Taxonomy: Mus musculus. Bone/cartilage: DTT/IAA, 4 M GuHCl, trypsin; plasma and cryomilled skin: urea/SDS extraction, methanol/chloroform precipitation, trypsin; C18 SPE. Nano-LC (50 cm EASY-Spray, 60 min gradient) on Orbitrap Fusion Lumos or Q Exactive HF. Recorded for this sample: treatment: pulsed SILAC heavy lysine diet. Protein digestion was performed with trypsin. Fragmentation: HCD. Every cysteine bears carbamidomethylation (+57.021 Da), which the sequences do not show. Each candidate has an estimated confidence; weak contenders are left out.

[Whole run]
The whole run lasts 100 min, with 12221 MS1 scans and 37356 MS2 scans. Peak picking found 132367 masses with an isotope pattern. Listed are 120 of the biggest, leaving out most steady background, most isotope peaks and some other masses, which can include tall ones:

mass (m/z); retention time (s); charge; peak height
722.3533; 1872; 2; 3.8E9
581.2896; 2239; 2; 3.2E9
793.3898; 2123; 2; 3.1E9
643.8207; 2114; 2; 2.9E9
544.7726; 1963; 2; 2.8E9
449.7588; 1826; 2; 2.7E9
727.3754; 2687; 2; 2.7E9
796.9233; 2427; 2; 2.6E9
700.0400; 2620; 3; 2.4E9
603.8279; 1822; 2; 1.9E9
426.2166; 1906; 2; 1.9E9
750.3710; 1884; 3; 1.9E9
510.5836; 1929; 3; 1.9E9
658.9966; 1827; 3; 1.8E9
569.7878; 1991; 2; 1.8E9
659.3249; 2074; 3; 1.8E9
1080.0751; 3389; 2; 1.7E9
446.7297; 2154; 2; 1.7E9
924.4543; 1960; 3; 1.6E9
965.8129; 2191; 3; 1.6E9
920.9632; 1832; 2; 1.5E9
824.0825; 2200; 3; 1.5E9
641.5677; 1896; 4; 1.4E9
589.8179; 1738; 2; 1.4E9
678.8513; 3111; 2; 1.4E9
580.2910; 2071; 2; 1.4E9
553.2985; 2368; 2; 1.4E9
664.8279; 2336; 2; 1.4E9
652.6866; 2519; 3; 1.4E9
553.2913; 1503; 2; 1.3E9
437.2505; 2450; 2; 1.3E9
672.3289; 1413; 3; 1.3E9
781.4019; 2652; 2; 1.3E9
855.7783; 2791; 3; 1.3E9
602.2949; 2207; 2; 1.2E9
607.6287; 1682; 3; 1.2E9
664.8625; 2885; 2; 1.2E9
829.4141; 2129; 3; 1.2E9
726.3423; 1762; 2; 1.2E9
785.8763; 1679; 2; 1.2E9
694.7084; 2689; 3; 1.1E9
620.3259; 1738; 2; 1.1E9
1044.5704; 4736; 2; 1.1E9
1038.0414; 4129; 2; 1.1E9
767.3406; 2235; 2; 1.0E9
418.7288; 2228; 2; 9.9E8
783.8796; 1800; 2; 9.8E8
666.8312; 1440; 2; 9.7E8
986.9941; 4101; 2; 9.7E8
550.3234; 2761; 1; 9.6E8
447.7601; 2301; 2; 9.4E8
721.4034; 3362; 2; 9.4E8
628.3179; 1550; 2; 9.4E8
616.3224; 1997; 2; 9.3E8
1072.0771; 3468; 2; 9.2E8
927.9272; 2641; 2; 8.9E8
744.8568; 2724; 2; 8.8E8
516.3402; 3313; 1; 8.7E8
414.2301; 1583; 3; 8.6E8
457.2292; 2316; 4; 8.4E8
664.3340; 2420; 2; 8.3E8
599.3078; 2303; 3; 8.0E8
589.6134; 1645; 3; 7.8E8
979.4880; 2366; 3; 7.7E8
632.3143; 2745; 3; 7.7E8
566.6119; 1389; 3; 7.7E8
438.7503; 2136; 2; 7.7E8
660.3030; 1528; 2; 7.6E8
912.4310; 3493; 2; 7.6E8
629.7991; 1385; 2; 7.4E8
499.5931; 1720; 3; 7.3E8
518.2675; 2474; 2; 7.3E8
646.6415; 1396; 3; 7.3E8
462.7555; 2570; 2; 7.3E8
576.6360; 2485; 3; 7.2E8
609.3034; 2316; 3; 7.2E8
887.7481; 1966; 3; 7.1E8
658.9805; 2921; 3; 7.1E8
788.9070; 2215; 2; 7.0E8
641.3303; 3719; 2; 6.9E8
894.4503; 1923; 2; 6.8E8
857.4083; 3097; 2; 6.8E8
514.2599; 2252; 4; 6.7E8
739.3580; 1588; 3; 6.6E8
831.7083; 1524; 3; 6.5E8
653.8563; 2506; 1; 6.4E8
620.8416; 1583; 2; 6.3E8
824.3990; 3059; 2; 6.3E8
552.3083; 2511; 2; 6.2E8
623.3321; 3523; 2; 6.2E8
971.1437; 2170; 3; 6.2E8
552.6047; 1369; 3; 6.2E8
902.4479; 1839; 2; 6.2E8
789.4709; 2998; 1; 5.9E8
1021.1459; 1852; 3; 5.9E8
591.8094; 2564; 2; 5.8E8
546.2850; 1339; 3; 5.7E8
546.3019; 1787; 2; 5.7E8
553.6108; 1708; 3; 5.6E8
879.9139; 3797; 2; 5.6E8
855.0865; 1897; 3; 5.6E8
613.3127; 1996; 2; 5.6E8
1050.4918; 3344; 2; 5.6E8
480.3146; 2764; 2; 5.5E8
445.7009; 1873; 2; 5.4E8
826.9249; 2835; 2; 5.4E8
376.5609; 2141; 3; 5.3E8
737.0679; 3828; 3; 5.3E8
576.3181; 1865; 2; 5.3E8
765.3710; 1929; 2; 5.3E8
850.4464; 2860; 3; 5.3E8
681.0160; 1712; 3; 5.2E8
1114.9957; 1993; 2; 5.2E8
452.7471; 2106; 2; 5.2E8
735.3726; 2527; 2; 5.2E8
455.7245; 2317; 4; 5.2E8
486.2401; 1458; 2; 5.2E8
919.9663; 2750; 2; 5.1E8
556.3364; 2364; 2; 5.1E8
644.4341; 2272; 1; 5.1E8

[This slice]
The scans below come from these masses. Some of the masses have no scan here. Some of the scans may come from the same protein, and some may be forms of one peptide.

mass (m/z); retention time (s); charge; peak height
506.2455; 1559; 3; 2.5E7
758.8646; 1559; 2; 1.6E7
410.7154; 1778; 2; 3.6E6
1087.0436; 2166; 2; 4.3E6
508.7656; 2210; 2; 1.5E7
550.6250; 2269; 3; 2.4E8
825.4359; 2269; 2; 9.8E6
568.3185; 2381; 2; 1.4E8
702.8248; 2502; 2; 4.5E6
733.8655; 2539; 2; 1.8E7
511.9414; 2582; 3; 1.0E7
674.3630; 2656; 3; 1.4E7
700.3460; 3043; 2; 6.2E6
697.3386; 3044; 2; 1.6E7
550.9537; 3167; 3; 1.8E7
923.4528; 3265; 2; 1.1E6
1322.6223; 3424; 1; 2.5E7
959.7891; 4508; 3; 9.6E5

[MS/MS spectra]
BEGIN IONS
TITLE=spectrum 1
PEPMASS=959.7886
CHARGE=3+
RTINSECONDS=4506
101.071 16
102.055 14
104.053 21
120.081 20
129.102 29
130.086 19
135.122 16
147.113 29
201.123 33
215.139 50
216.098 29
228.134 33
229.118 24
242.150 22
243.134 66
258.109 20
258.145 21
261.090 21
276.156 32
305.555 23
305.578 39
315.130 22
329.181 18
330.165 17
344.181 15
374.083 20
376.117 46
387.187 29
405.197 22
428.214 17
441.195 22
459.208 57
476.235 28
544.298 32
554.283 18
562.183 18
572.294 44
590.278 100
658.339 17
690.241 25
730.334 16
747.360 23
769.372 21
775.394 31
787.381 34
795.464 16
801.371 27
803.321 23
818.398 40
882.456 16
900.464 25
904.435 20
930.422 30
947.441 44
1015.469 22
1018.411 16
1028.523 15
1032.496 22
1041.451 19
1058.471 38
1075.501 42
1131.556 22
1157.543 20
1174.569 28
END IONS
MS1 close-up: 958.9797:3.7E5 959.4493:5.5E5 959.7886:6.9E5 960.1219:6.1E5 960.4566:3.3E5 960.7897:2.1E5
Annotated peaks: b2+ at 243.134 | b4+ at 459.208 | a2+ at 215.139 | internal-MED at 376.117 | b5+ at 572.294 | y8+ at 947.441 | y9+ at 1075.501 | y7+ at 818.398 | y9-NH3+ at 1058.471 | b7+ at 787.381 | internal-IS at 201.123 | internal-VQ at 228.134 | a5+ at 544.298 | y2+ at 276.156 | y8-NH3+ at 930.422 | y1+ at 147.113 | internal-SQ at 216.098 | y3-H2O+ at 387.187 | y1-H2O+ at 129.102 | y4+ at 476.235 | y10+ at 1174.569 | y7-NH3+ at 801.371 | b8+ at 900.464 | internal-DI at 229.118 | y6+ at 747.360 | internal-QGE at 315.130 | b4-H2O+ at 441.195 | y3+ at 405.197 | internal-QI at 242.150 | imm(M) at 104.053 | y2-H2O+ at 258.145 | internal-EM at 261.090 | b7-H2O+ at 769.372 | y10-NH3+ at 1157.543 | internal-QE at 258.109 | y1-NH3+ at 130.086 | b5-H2O+ at 554.283 | internal-ISQ at 329.181 | internal-IQGE at 428.214 | internal-TDI at 330.165 | b8-H2O+ at 882.456 | imm(Q) at 101.071 | y6-NH3+ at 730.334 | b9+ at 1028.523 | b3+ at 344.181 | imm(E) at 102.055
Match: LETDISQIQGEMEDIVQEARN[+0.9840]AEEK picked at isotope +1
Posterior probability: 90%
Source protein: Myosin-4 (Myh4, Q5SX39) (or a close relative)

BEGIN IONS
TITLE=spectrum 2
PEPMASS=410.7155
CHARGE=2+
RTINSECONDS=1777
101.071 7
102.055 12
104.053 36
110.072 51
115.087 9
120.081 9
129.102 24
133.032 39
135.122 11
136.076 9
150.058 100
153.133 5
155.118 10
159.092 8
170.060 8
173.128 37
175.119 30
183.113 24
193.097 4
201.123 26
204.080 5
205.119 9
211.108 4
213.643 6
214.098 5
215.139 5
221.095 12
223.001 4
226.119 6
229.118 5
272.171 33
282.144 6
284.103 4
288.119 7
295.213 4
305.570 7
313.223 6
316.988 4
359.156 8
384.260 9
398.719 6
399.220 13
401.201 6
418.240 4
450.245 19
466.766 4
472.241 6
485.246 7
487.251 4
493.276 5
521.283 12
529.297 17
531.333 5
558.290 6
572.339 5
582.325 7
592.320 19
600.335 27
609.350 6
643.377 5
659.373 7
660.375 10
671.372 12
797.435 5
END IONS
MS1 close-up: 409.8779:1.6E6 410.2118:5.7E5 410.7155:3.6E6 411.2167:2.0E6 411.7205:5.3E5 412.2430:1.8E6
Annotated peaks: y1+ at 150.058 | imm(M) at 104.053 | b6+ at 600.335 | b2-NH3+ at 183.113 | b5+ at 529.297 | y2+ at 221.095 | b7+ at 671.372 | internal-TDAA at 359.156 | internal-TDA at 288.119 | b6-H2O+ at 582.325 | b3+ at 313.223 | internal-AITD at 401.201 | a6+ at 572.339 | a7+ at 643.377 | b3-H2O+ at 295.213
Match: KAITDAAM
Posterior probability: 95%
Source protein: Myosin-4 (Myh4, Q5SX39) (or a close relative)

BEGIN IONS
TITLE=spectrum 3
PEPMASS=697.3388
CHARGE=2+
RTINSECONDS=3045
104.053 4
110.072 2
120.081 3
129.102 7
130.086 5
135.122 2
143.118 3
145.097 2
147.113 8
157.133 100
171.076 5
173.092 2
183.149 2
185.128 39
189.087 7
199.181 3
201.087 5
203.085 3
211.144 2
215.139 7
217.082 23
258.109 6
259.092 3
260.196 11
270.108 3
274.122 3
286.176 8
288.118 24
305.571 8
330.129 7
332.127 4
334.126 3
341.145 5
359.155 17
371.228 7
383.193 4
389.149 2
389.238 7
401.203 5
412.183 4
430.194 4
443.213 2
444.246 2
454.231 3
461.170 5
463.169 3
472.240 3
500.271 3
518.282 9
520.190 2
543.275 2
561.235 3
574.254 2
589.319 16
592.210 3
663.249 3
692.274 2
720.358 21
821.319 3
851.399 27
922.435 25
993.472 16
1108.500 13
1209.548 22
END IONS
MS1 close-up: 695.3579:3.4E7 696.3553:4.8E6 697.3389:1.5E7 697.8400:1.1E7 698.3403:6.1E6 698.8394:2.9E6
Annotated peaks: a2+ at 157.133 | b2+ at 185.128 | y7+ at 851.399 | y8+ at 922.435 | internal-TDA at 288.118 | internal-TD at 217.082 | y11+ at 1209.548 | y6+ at 720.358 | internal-TDAA at 359.155 | y5+ at 589.319 | y9+ at 993.472 | y10+ at 1108.500 | y2+ at 260.196 | y4+ at 518.282 | y1+ at 147.113 | b3+ at 286.176 | y1-H2O+ at 129.102 | y3-H2O+ at 371.228 | internal-AEE at 330.129 | internal-IT at 215.139 | y3+ at 389.238 | internal-TD-CO at 189.087 | internal-DAA at 258.109 | internal-MAEE at 461.170 | y1-NH3+ at 130.086 | b4+ at 401.203 | internal-AE at 201.087 | b4-H2O+ at 383.193 | imm(M) at 104.053 | internal-MAE at 332.127 | internal-AM at 203.085 | b5+ at 472.240 | y4-H2O+ at 500.271 | internal-TDA-H2O at 270.108 | b5-H2O+ at 454.231 | internal-EE at 259.092 | internal-AAM at 274.122 | internal-AMM at 334.126 | internal-MMAE at 463.169 | internal-DAAM at 389.149 | b6+ at 543.275 | internal-AEEL at 443.213 | a5+ at 444.246 | internal-AE-CO at 173.092
Match: AITDAAMMAEELK
Posterior probability: 99%
Source protein: Myosin-4 (Myh4, Q5SX39) (or a close relative)

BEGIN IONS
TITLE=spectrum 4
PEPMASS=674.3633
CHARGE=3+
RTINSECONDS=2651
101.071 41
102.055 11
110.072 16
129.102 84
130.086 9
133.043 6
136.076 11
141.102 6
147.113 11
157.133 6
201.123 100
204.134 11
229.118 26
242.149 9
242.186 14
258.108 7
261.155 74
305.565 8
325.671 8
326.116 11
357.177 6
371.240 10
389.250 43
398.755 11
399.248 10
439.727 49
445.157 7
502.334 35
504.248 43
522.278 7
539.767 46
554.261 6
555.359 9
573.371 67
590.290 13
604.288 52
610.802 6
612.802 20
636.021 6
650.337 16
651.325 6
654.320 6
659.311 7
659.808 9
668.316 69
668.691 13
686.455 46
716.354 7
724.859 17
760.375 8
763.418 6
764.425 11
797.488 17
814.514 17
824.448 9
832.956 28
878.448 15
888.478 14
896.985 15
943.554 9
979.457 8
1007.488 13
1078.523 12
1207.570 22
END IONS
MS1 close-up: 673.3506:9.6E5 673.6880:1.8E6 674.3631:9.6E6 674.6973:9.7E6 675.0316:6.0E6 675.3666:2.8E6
Annotated peaks: a2+ at 201.123 | y1-H2O+ at 129.102 | y3+ at 261.155 | b11++ at 668.316 | y6+ at 573.371 | b10++ at 604.288 | b7++ at 439.727 | y7+ at 686.455 | b9++ at 539.767 | y4+ at 389.250 | b8++ at 504.248 | imm(Q) at 101.071 | y5+ at 502.334 | y15++ at 832.956 | b2+ at 229.118 | b10+ at 1207.570 | y8-NH3+ at 797.488 | b12++ at 724.859 | y8+ at 814.514 | imm(H) at 110.072 | b5+ at 650.337 | b7+ at 878.448 | y16++ at 896.985 | internal-LK at 242.186 | y16-NH3++ at 888.478 | b8+ at 1007.488 | prec-NH3+++ at 668.691 | b9+ at 1078.523 | y2+ at 204.134 | y1+ at 147.113 | y14++ at 764.425 | imm(E) at 102.055 | y8-NH3++ at 399.248 | y4-H2O+ at 371.240 | y15-NH3++ at 824.448 | y1-NH3+ at 130.086 | b11-NH3++ at 659.808 | internal-LQ at 242.149 | y9+ at 943.554 | b5++ at 325.671 | b13++ at 760.375 | b11-H2O++ at 659.311 | internal-DEAE at 445.157 | internal-HRLD at 522.278 | internal-EQ at 258.108 | b6+ at 763.418 | b3+ at 357.177 | y17+++ at 636.021
Match: DLQHRLDEAEQLALKGGK
Posterior probability: 50%
Not ruled out: DLQHRLDEAEQIALKGGK (50%)
Mass alone cannot separate the I and L versions.
Source protein: Myosin-4 (Myh4, Q5SX39) (or a close relative)

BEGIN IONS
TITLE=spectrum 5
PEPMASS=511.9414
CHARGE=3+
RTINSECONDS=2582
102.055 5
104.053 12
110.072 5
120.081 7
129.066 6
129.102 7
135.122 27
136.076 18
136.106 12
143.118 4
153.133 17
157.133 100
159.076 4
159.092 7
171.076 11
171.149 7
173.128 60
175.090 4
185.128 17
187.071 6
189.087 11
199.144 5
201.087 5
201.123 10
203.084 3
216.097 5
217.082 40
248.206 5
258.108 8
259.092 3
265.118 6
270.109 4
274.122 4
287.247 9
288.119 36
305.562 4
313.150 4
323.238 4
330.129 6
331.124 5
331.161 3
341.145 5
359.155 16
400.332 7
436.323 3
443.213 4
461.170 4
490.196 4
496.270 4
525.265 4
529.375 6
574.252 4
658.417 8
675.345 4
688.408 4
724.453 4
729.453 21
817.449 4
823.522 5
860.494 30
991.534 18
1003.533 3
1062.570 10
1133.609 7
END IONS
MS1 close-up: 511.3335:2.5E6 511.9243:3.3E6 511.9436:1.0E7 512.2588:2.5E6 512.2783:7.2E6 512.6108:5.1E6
Compared with scan 3, the neutral mass is about 140.14 Da heavier. Recurring here: scan 3's b2+. Moved by the same mass: scan 3's y1+ to 287.247 (y2+ here), y2+ to 400.332 (y3+ here), y3+ to 529.375 (y4+ here), y4+ to 658.417 (y5+ here), y5+ to 729.453 (y6+ here).
Annotated peaks: a2+ at 157.133 | internal-TD at 217.082 | internal-TDA at 288.119 | y7+ at 860.494 | y1-H2O+ at 135.122 | y6+ at 729.453 | y8+ at 991.534 | b2+ at 185.128 | y1+ at 153.133 | internal-TDAA at 359.155 | imm(M) at 104.053 | y1-NH3+ at 136.106 | internal-TD-CO at 189.087 | y9+ at 1062.570 | y2+ at 287.247 | y5+ at 658.417 | internal-DAA at 258.108 | y3+ at 400.332 | y10+ at 1133.609 | y4+ at 529.375 | internal-DA at 187.071 | internal-AEE at 330.129 | internal-LK[+6.0201] at 248.206 | internal-AE at 201.087 | imm(E) at 102.055 | y12++ at 675.345 | internal-DA-CO at 159.076 | internal-AAM at 274.122 | internal-TDA-H2O at 270.109 | internal-MAEE at 461.170 | y8++ at 496.270 | internal-AEEL at 443.213 | b6-H2O+ at 525.265 | internal-AM-CO at 175.090 | internal-EE at 259.092 | internal-AM at 203.084
Match: AITDAAMMAEELK[+6.0201]K[+6.0201]
Posterior probability: 99%
Source protein: Myosin-4 (Myh4, Q5SX39) (or a close relative)

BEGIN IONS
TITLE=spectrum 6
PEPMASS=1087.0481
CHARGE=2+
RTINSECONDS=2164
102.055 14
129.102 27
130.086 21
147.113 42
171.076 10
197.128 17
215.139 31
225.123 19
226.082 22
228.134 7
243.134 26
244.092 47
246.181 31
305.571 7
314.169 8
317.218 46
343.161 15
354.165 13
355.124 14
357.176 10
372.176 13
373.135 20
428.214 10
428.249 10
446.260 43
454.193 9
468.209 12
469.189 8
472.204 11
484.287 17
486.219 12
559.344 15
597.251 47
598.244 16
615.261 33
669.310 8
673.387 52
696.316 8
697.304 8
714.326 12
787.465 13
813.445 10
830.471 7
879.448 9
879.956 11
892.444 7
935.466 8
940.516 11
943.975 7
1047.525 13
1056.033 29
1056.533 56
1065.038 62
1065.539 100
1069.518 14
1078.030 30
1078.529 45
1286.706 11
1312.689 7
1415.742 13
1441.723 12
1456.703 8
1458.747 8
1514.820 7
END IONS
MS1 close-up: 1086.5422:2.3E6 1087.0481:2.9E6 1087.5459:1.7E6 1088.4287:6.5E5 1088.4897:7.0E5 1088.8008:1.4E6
Annotated peaks: internal-EN at 244.092 | b5-H2O+ at 597.251 | y3+ at 317.218 | prec-NH3++ iso1 at 1078.529 | y4+ at 446.260 | y1+ at 147.113 | b5+ at 615.261 | y2+ at 246.181 | a2+ at 215.139 | prec-NH3++ at 1078.030 | y1-H2O+ at 129.102 | b2+ at 243.134 | internal-EN-H2O at 226.082 | y1-NH3+ at 130.086 | internal-ENE at 373.135 | b2-H2O+ at 225.123 | y5+ at 559.344 | internal-NEV at 343.161 | a1+ at 102.055 | internal-ENE-H2O at 355.124 | b3-H2O+ at 354.165 | b3+ at 372.176 | b4+ at 486.219 | b4-H2O+ at 468.209 | y12-NH3+ at 1441.723 | b6+ at 714.326 | internal-ENEV at 472.204 | y4-H2O+ at 428.249 | internal-LEN at 357.176 | y7-NH3+ at 813.445 | b6-NH3+ at 697.304 | b6-H2O+ at 696.316 | y12+ at 1458.747 | internal-IEA at 314.169 | b4-NH3+ at 469.189 | y15-NH3++ at 892.444 | y11-NH3+ at 1312.689 | y7+ at 830.471
Match: ELENEVENEQKRN[+0.9840]IEAVK picked at isotope +1
Posterior probability: 90%
Source protein: Myosin-4 (Myh4, Q5SX39)

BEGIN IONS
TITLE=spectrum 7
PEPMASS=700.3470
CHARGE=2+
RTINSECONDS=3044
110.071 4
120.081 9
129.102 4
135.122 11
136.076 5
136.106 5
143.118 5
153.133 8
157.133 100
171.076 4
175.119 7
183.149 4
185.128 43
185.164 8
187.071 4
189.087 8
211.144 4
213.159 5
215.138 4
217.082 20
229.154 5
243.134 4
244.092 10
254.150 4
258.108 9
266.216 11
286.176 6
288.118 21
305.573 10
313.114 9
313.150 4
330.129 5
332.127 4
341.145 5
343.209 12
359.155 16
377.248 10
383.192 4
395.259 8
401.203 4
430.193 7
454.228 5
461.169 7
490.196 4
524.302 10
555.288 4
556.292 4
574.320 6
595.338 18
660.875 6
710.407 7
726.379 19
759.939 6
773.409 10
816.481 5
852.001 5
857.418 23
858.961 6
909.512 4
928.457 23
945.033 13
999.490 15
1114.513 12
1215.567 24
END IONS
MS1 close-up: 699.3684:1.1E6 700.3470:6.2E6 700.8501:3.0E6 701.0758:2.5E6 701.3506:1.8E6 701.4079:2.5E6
Relative to scan 3, the neutral mass is about 6.02 Da heavier. Recurring here: scan 3's b2+, b3+ and b4+. Moved by the same mass: scan 3's y1+ to 153.133, y2+ to 266.216, y3+ to 395.259, y4+ to 524.302, y5+ to 595.338.
Annotated peaks: a2+ at 157.133 | b2+ at 185.128 | y11+ at 1215.567 | y8+ at 928.457 | y7+ at 857.418 | internal-TDA at 288.118 | internal-TD at 217.082 | y6+ at 726.379 | y5+ at 595.338 | internal-TDAA at 359.155 | y9+ at 999.490 | y10+ at 1114.513 | y1-H2O+ at 135.122 | y2+ at 266.216 | y3-H2O+ at 377.248 | y4+ at 524.302 | internal-DAA at 258.108 | internal-TD-CO at 189.087 | y3+ at 395.259 | y1+ at 153.133 | internal-MAEE at 461.169 | b3+ at 286.176 | y1-NH3+ at 136.106 | internal-AEE at 330.129 | b5-H2O+ at 454.228 | b4+ at 401.203 | internal-IT at 215.138 | internal-DA at 187.071 | b4-H2O+ at 383.192 | internal-EL at 243.134 | internal-MAE at 332.127
Match: AITDAAMMAEELK[+6.0201]
Posterior probability: 99%
Source protein: Myosin-4 (Myh4, Q5SX39) (or a close relative)

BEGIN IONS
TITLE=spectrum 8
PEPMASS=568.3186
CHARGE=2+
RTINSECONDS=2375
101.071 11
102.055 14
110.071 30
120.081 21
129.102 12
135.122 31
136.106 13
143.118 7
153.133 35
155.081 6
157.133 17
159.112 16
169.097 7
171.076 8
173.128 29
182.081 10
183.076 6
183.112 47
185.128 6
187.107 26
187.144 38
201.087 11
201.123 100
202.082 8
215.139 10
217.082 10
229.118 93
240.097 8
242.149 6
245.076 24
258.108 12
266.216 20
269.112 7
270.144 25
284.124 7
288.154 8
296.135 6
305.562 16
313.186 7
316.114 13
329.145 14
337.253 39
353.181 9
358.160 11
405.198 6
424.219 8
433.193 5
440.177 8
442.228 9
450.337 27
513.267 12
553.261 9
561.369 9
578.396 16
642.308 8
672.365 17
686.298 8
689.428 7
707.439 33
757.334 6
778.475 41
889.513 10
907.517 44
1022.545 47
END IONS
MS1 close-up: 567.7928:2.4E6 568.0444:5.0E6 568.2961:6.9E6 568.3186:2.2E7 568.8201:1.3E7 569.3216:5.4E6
Annotated peaks: a2+ at 201.123 | b2+ at 229.118 | y9+ at 1022.545 | y8+ at 907.517 | y7+ at 778.475 | y3+ at 337.253 | y1+ at 153.133 | y6+ at 707.439 | y1-H2O+ at 135.122 | y4+ at 450.337 | internal-DE at 245.076 | y2+ at 266.216 | internal-LA-CO at 157.133 | y5+ at 578.396 | internal-AEQ at 329.145 | imm(E) at 102.055 | y1-NH3+ at 136.106 | internal-DEA at 316.114 | internal-EQ at 258.108 | internal-EA at 201.087 | b3+ at 358.160 | imm(Q) at 101.071 | internal-DE-CO at 217.082 | y8-H2O+ at 889.513 | internal-AEQL at 442.228 | y5-NH3+ at 561.369 | b6+ at 686.298 | internal-EQ-H2O at 240.097 | internal-QLA at 313.186 | y6-H2O+ at 689.428 | internal-EA-H2O at 183.076 | internal-LA at 185.128 | internal-QL at 242.149
Match: LDEAEQLALK[+6.0201]
Posterior probability: 50%
Not ruled out: LDEAEQIALK[+6.0201] (50%)
Mass alone cannot separate the I and L versions.
Source protein: Myosin-4 (Myh4, Q5SX39) (or a close relative)

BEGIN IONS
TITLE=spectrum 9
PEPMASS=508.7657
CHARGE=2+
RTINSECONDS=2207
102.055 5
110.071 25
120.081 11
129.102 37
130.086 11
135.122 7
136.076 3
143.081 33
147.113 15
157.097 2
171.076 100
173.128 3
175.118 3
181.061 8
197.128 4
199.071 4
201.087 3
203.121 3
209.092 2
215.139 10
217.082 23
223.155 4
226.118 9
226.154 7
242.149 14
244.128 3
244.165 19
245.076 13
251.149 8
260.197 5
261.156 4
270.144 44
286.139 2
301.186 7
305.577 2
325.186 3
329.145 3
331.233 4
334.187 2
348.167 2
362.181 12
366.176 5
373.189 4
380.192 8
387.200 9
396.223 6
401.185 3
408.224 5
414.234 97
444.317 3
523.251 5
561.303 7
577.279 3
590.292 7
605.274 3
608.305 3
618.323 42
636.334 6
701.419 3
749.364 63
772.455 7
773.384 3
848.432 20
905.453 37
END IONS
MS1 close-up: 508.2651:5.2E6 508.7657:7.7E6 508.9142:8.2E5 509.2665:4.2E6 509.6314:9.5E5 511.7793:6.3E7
Annotated peaks: y1-H2O+ at 129.102 | a2+ at 217.082 | y1+ at 147.113 | b2+ at 245.076 | y1-NH3+ at 130.086 | y7+ at 772.455 | y2+ at 260.197 | imm(E) at 102.055 | y3+ at 331.233 | y6+ at 701.419 | y4+ at 444.317
Match: DEAEQLALK
Posterior probability: 45%
Not ruled out: DEAEQIALK (45%)
Mass alone cannot separate the I and L versions.
Source protein: Myosin-4 (Myh4, Q5SX39) (or a close relative)

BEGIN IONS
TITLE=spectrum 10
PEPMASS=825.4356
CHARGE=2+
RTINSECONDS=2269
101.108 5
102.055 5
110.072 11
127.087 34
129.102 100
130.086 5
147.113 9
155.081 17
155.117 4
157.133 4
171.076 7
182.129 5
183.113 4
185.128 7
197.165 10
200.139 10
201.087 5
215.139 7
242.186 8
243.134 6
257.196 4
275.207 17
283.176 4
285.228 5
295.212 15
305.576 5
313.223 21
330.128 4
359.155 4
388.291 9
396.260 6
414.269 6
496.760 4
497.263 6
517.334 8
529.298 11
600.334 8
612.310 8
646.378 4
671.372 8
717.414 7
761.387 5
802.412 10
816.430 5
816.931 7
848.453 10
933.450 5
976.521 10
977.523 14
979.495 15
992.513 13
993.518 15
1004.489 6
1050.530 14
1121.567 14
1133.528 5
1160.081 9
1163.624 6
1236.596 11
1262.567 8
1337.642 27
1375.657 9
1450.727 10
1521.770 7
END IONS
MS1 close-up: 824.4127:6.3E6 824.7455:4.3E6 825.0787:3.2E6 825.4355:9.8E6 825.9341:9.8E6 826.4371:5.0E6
Against scan 2, this peptide measures about 829.44 Da heavier. The peaks in common include scan 2's b3+, b5+, b6+ and b7+. Shifted by that mass: that scan's y1+ to 979.495 (y8+ here), y2+ to 1050.530 (y9+ here).
Annotated peaks: y1-H2O+ at 129.102 | y12+ at 1337.642 | b3+ at 313.223 | y2+ at 275.207 | y8+ at 979.495 | b3-H2O+ at 295.212 | y9+ at 1050.530 | y10+ at 1121.567 | y11+ at 1236.596 | b5+ at 529.298 | y13+ at 1450.727 | b2+ at 200.139 | y7+ at 848.453 | b8+ at 802.412 | y3+ at 388.291 | y1+ at 147.113 | b13+ at 1375.657 | b12+ at 1262.567 | internal-LK at 242.186 | y4+ at 517.334 | b7+ at 671.372 | b6+ at 600.334 | y14+ at 1521.770 | internal-IT at 215.139 | internal-AI at 185.128 | prec-H2O++ iso1 at 816.931 | y6+ at 717.414 | internal-EL at 243.134 | b4+ at 414.269 | b4-H2O+ at 396.260 | b10+ at 1004.489 | y1-NH3+ at 130.086 | prec-H2O++ at 816.430 | b11+ at 1133.528 | b2-H2O+ at 182.129 | internal-AE at 201.087 | b9+ at 933.450 | a1+ at 101.108 | a3+ at 285.228 | y14++ at 761.387 | imm(E) at 102.055 | b2-NH3+ at 183.113 | y5+ at 646.378 | y2-H2O+ at 257.196 | internal-TDAA at 359.155 | internal-AEE at 330.128 | internal-AI-CO at 157.133
Match: KAITDAAMMAEELKK
Posterior probability: 99%
Source protein: Myosin-4 (Myh4, Q5SX39) (or a close relative)

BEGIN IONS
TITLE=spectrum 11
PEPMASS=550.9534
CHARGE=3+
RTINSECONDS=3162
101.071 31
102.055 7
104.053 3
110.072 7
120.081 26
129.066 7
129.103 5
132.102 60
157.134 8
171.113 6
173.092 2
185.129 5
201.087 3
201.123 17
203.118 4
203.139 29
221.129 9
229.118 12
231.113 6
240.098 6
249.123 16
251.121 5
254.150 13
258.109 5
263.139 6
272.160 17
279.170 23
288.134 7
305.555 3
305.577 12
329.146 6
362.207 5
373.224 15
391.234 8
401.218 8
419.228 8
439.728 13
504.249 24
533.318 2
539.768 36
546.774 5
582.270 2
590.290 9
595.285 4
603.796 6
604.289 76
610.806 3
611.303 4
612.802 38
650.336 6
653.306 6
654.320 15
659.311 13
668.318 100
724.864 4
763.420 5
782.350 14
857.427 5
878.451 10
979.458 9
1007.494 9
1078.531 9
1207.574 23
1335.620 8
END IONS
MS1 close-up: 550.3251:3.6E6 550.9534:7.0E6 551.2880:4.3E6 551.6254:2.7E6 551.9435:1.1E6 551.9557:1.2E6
Annotated peaks: b11++ at 668.318 | b10++ at 604.289 | y1+ at 132.102 | b9++ at 539.768 | imm(Q) at 101.071 | y2+ at 203.139 | b8++ at 504.249 | b10+ at 1207.574 | a2+ at 201.123 | b7++ at 439.728 | b11-H2O++ at 659.311 | b2+ at 229.118 | b7+ at 878.451 | b8+ at 1007.494 | b9+ at 1078.531 | b11+ at 1335.620 | imm(H) at 110.072 | imm(E) at 102.055 | b5+ at 650.336 | internal-EQ-H2O at 240.098 | internal-AEQ at 329.146 | internal-EQ at 258.109 | b6+ at 763.420 | y2-H2O+ at 185.129 | b12++ at 724.864 | b10-H2O++ at 595.285 | internal-EA at 201.087 | internal-EA-CO at 173.092
Match: DLQHRLDEAEQLAL
Posterior probability: 50%
Not ruled out: DLQHRLDEAEQIAL (50%)
Mass alone cannot separate the I and L versions.
Source protein: Myosin-4 (Myh4, Q5SX39) (or a close relative)

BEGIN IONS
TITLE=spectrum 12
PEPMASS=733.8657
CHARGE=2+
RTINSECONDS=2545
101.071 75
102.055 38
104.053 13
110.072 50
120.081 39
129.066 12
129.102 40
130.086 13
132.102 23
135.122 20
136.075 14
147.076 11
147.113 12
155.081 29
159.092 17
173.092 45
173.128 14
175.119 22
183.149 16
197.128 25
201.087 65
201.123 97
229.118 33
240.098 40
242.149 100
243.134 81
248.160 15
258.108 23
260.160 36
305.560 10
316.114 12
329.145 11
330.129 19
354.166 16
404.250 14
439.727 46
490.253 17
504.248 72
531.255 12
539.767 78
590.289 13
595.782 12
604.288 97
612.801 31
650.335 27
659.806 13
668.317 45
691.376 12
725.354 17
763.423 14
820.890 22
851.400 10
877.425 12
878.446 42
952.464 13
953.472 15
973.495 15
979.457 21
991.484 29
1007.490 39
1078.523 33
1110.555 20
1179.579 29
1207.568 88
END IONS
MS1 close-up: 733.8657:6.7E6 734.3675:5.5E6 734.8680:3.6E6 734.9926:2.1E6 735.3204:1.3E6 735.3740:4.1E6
Annotated peaks: y2-H2O+ at 242.149 | a2+ at 201.123 | b10++ at 604.288 | b10+ at 1207.568 | y2-NH3+ at 243.134 | b9++ at 539.767 | imm(Q) at 101.071 | b8++ at 504.248 | internal-EA at 201.087 | imm(H) at 110.072 | b7++ at 439.727 | b11++ at 668.317 | internal-EA-CO at 173.092 | b7+ at 878.446 | internal-EQ-H2O at 240.098 | b8+ at 1007.490 | imm(E) at 102.055 | y2+ at 260.160 | b9+ at 1078.523 | b2+ at 229.118 | a10+ at 1179.579 | b5+ at 650.335 | internal-EQ at 258.108 | y1+ at 132.102 | y9+ at 1110.555 | internal-EAE at 330.129 | prec-NH3++ at 725.354 | y8+ at 973.495 | b6+ at 763.423 | b11-NH3++ at 659.806 | internal-DEA at 316.114 | b9-NH3++ at 531.255 | internal-AEQ at 329.145
Match: DLQHRLDEAEQL
Posterior probability: 50%
Not ruled out: DLQHRLDEAEQI (50%)
Mass alone cannot separate the I and L versions.
Source protein: Myosin-4 (Myh4, Q5SX39) (or a close relative)

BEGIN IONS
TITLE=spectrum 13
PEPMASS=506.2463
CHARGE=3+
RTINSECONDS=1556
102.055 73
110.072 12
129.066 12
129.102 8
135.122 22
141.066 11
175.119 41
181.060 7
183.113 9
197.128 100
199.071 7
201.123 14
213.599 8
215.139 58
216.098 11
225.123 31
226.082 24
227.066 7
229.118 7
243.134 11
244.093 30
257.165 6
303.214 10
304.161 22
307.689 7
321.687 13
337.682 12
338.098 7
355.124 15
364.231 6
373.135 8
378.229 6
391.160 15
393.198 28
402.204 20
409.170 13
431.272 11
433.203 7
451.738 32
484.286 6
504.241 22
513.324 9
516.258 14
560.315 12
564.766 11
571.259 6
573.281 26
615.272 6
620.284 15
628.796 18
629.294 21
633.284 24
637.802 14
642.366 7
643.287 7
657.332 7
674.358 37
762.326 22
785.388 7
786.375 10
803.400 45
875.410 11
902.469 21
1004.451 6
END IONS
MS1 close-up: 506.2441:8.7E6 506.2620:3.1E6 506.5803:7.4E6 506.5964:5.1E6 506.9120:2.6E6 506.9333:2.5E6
Annotated peaks: a1+ at 102.055 | a2+ at 215.139 | y6+ at 803.400 | y1+ at 175.119 | y5+ at 674.358 | y7++ at 451.738 | b2-H2O+ at 225.123 | internal-EN at 244.093 | y6-H2O++ at 393.198 | y9++ at 573.281 | internal-EN-H2O at 226.082 | y10-NH3++ at 629.294 | y7+ at 902.469 | y6++ at 402.204 | y10-H2O++ at 628.796 | internal-ENE-H2O at 355.124 | y10++ at 637.802 | internal-EV-CO at 201.123 | y8++ at 516.258 | y5++ at 337.682 | y4+ at 560.315 | b2+ at 243.134 | y3+ at 431.272 | y9-NH3++ at 564.766 | internal-EN-CO at 216.098 | y6-NH3+ at 786.375 | y2+ at 303.214 | internal-ENE at 373.135 | internal-EV at 229.118 | y5-NH3+ at 657.332 | y6-H2O+ at 785.388
Match: ELENEVENEQKR
Posterior probability: 99%
Source protein: Myosin-4 (Myh4, Q5SX39)

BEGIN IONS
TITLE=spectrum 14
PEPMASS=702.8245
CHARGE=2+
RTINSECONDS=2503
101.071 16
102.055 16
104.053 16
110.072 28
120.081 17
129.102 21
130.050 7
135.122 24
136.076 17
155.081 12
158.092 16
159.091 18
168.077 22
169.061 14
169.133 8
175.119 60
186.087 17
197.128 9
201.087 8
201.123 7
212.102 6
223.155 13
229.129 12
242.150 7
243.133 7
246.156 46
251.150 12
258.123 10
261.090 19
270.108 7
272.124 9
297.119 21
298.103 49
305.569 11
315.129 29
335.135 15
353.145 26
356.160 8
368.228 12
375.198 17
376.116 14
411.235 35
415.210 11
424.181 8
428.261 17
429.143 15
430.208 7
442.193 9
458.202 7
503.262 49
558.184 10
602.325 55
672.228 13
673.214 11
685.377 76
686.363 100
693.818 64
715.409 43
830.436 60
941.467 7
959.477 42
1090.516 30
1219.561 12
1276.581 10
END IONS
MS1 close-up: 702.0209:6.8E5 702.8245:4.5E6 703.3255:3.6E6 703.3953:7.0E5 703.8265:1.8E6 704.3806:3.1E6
Annotated peaks: prec-H2O++ at 693.818 | y1+ at 175.119 | y7+ at 830.436 | y5+ at 602.325 | y4+ at 503.262 | b3-NH3+ at 298.103 | y2+ at 246.156 | y6+ at 715.409 | y8+ at 959.477 | y9+ at 1090.516 | b3+ at 315.129 | b2-H2O+ at 168.077 | b3-H2O+ at 297.119 | internal-EM at 261.090 | b2+ at 186.087 | y3+ at 375.198 | a1+ at 101.071 | imm(E) at 102.055 | a2+ at 158.092 | imm(M) at 104.053 | b4-NH3+ at 429.143 | internal-MED at 376.116 | b2-NH3+ at 169.061 | b6-H2O+ at 672.228 | y10+ at 1219.561 | y2-NH3+ at 229.129 | b6-NH3+ at 673.214 | y11+ at 1276.581 | b5-NH3+ at 558.184 | internal-EA at 201.087 | y8-H2O+ at 941.467
Match: QGEMEDIVQEAR
Posterior probability: 99%
Source protein: Myosin-4 (Myh4, Q5SX39) (or a close relative)

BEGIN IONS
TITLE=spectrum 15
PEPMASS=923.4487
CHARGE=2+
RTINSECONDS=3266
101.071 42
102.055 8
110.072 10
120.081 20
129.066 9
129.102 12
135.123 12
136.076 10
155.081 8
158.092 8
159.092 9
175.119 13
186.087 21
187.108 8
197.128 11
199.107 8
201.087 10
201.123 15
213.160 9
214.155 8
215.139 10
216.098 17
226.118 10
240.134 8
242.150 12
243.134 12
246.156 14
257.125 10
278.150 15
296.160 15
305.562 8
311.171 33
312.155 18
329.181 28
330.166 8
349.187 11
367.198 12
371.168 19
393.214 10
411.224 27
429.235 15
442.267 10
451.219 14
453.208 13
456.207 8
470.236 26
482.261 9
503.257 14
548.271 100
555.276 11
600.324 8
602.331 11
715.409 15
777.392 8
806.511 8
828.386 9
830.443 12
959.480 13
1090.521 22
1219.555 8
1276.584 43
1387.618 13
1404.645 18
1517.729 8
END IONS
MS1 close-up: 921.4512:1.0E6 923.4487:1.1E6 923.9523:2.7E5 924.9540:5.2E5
Relative to scan 14, the neutral mass is about 441.25 Da heavier. Shared peaks include that scan's y4+, y5+, y6+, y7+, y8+, y9+, y10+ and y11+.
Annotated peaks: y11+ at 1276.584 | imm(Q) at 101.071 | b3-H2O+ at 311.171 | b3+ at 329.181 | y9+ at 1090.521 | b3-NH3+ at 312.155 | y12+ at 1404.645 | y6+ at 715.409 | b2+ at 201.123 | y2+ at 246.156 | y4+ at 503.257 | y8+ at 959.480 | y1+ at 175.119 | y12-NH3+ at 1387.618 | y7+ at 830.443 | y5+ at 602.331 | b4+ at 442.267 | y13+ at 1517.729 | y1-NH3+ at 158.092 | y10+ at 1219.555 | imm(E) at 102.055
Match: ISQIQGEMEDIVQEAR
Posterior probability: 90%
Source protein: Myosin-4 (Myh4, Q5SX39) (or a close relative)

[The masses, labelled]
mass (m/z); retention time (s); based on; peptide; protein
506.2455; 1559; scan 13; ELENEVENEQKR; Myh4
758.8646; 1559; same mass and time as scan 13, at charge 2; ELENEVENEQKR; Myh4
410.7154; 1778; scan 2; KAITDAAM; Myh4 (or a close relative)
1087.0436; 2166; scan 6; ELENEVENEQKRN[+0.9840]IEAVK picked at isotope +1; Myh4
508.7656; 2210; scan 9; DEAEQLALK (I or L uncertain); Myh4 (or a close relative)
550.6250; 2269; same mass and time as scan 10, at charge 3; KAITDAAMMAEELKK; Myh4 (or a close relative)
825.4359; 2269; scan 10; KAITDAAMMAEELKK; Myh4 (or a close relative)
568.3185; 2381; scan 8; LDEAEQLALK[+6.0201] (I or L uncertain); Myh4 (or a close relative)
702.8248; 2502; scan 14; QGEMEDIVQEAR; Myh4 (or a close relative)
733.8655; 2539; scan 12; DLQHRLDEAEQL (I or L uncertain); Myh4 (or a close relative)
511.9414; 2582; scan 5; AITDAAMMAEELK[+6.0201]K[+6.0201]; Myh4 (or a close relative)
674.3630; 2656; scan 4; DLQHRLDEAEQLALKGGK (I or L uncertain); Myh4 (or a close relative)
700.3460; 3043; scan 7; AITDAAMMAEELK[+6.0201]; Myh4 (or a close relative)
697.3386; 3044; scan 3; AITDAAMMAEELK; Myh4 (or a close relative)
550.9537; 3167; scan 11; DLQHRLDEAEQLAL (I or L uncertain); Myh4 (or a close relative)
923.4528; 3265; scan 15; ISQIQGEMEDIVQEAR; Myh4 (or a close relative)
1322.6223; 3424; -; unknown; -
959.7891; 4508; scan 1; LETDISQIQGEMEDIVQEARN[+0.9840]AEEK picked at isotope +1; Myh4 (or a close relative)

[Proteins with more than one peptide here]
- Scans 1, 2, 3, 4, 5, 6, 7, 8, 9, 10, 11, 12, 13, 14 and 15: 14 peptides of Myosin-4 (Myh4, Q5SX39). These scans cover residues 1734-1758, 1761-1775, 1796-1813 and 1825-1842 of its 1939 residues. 12 of the peptides could also come from a close relative.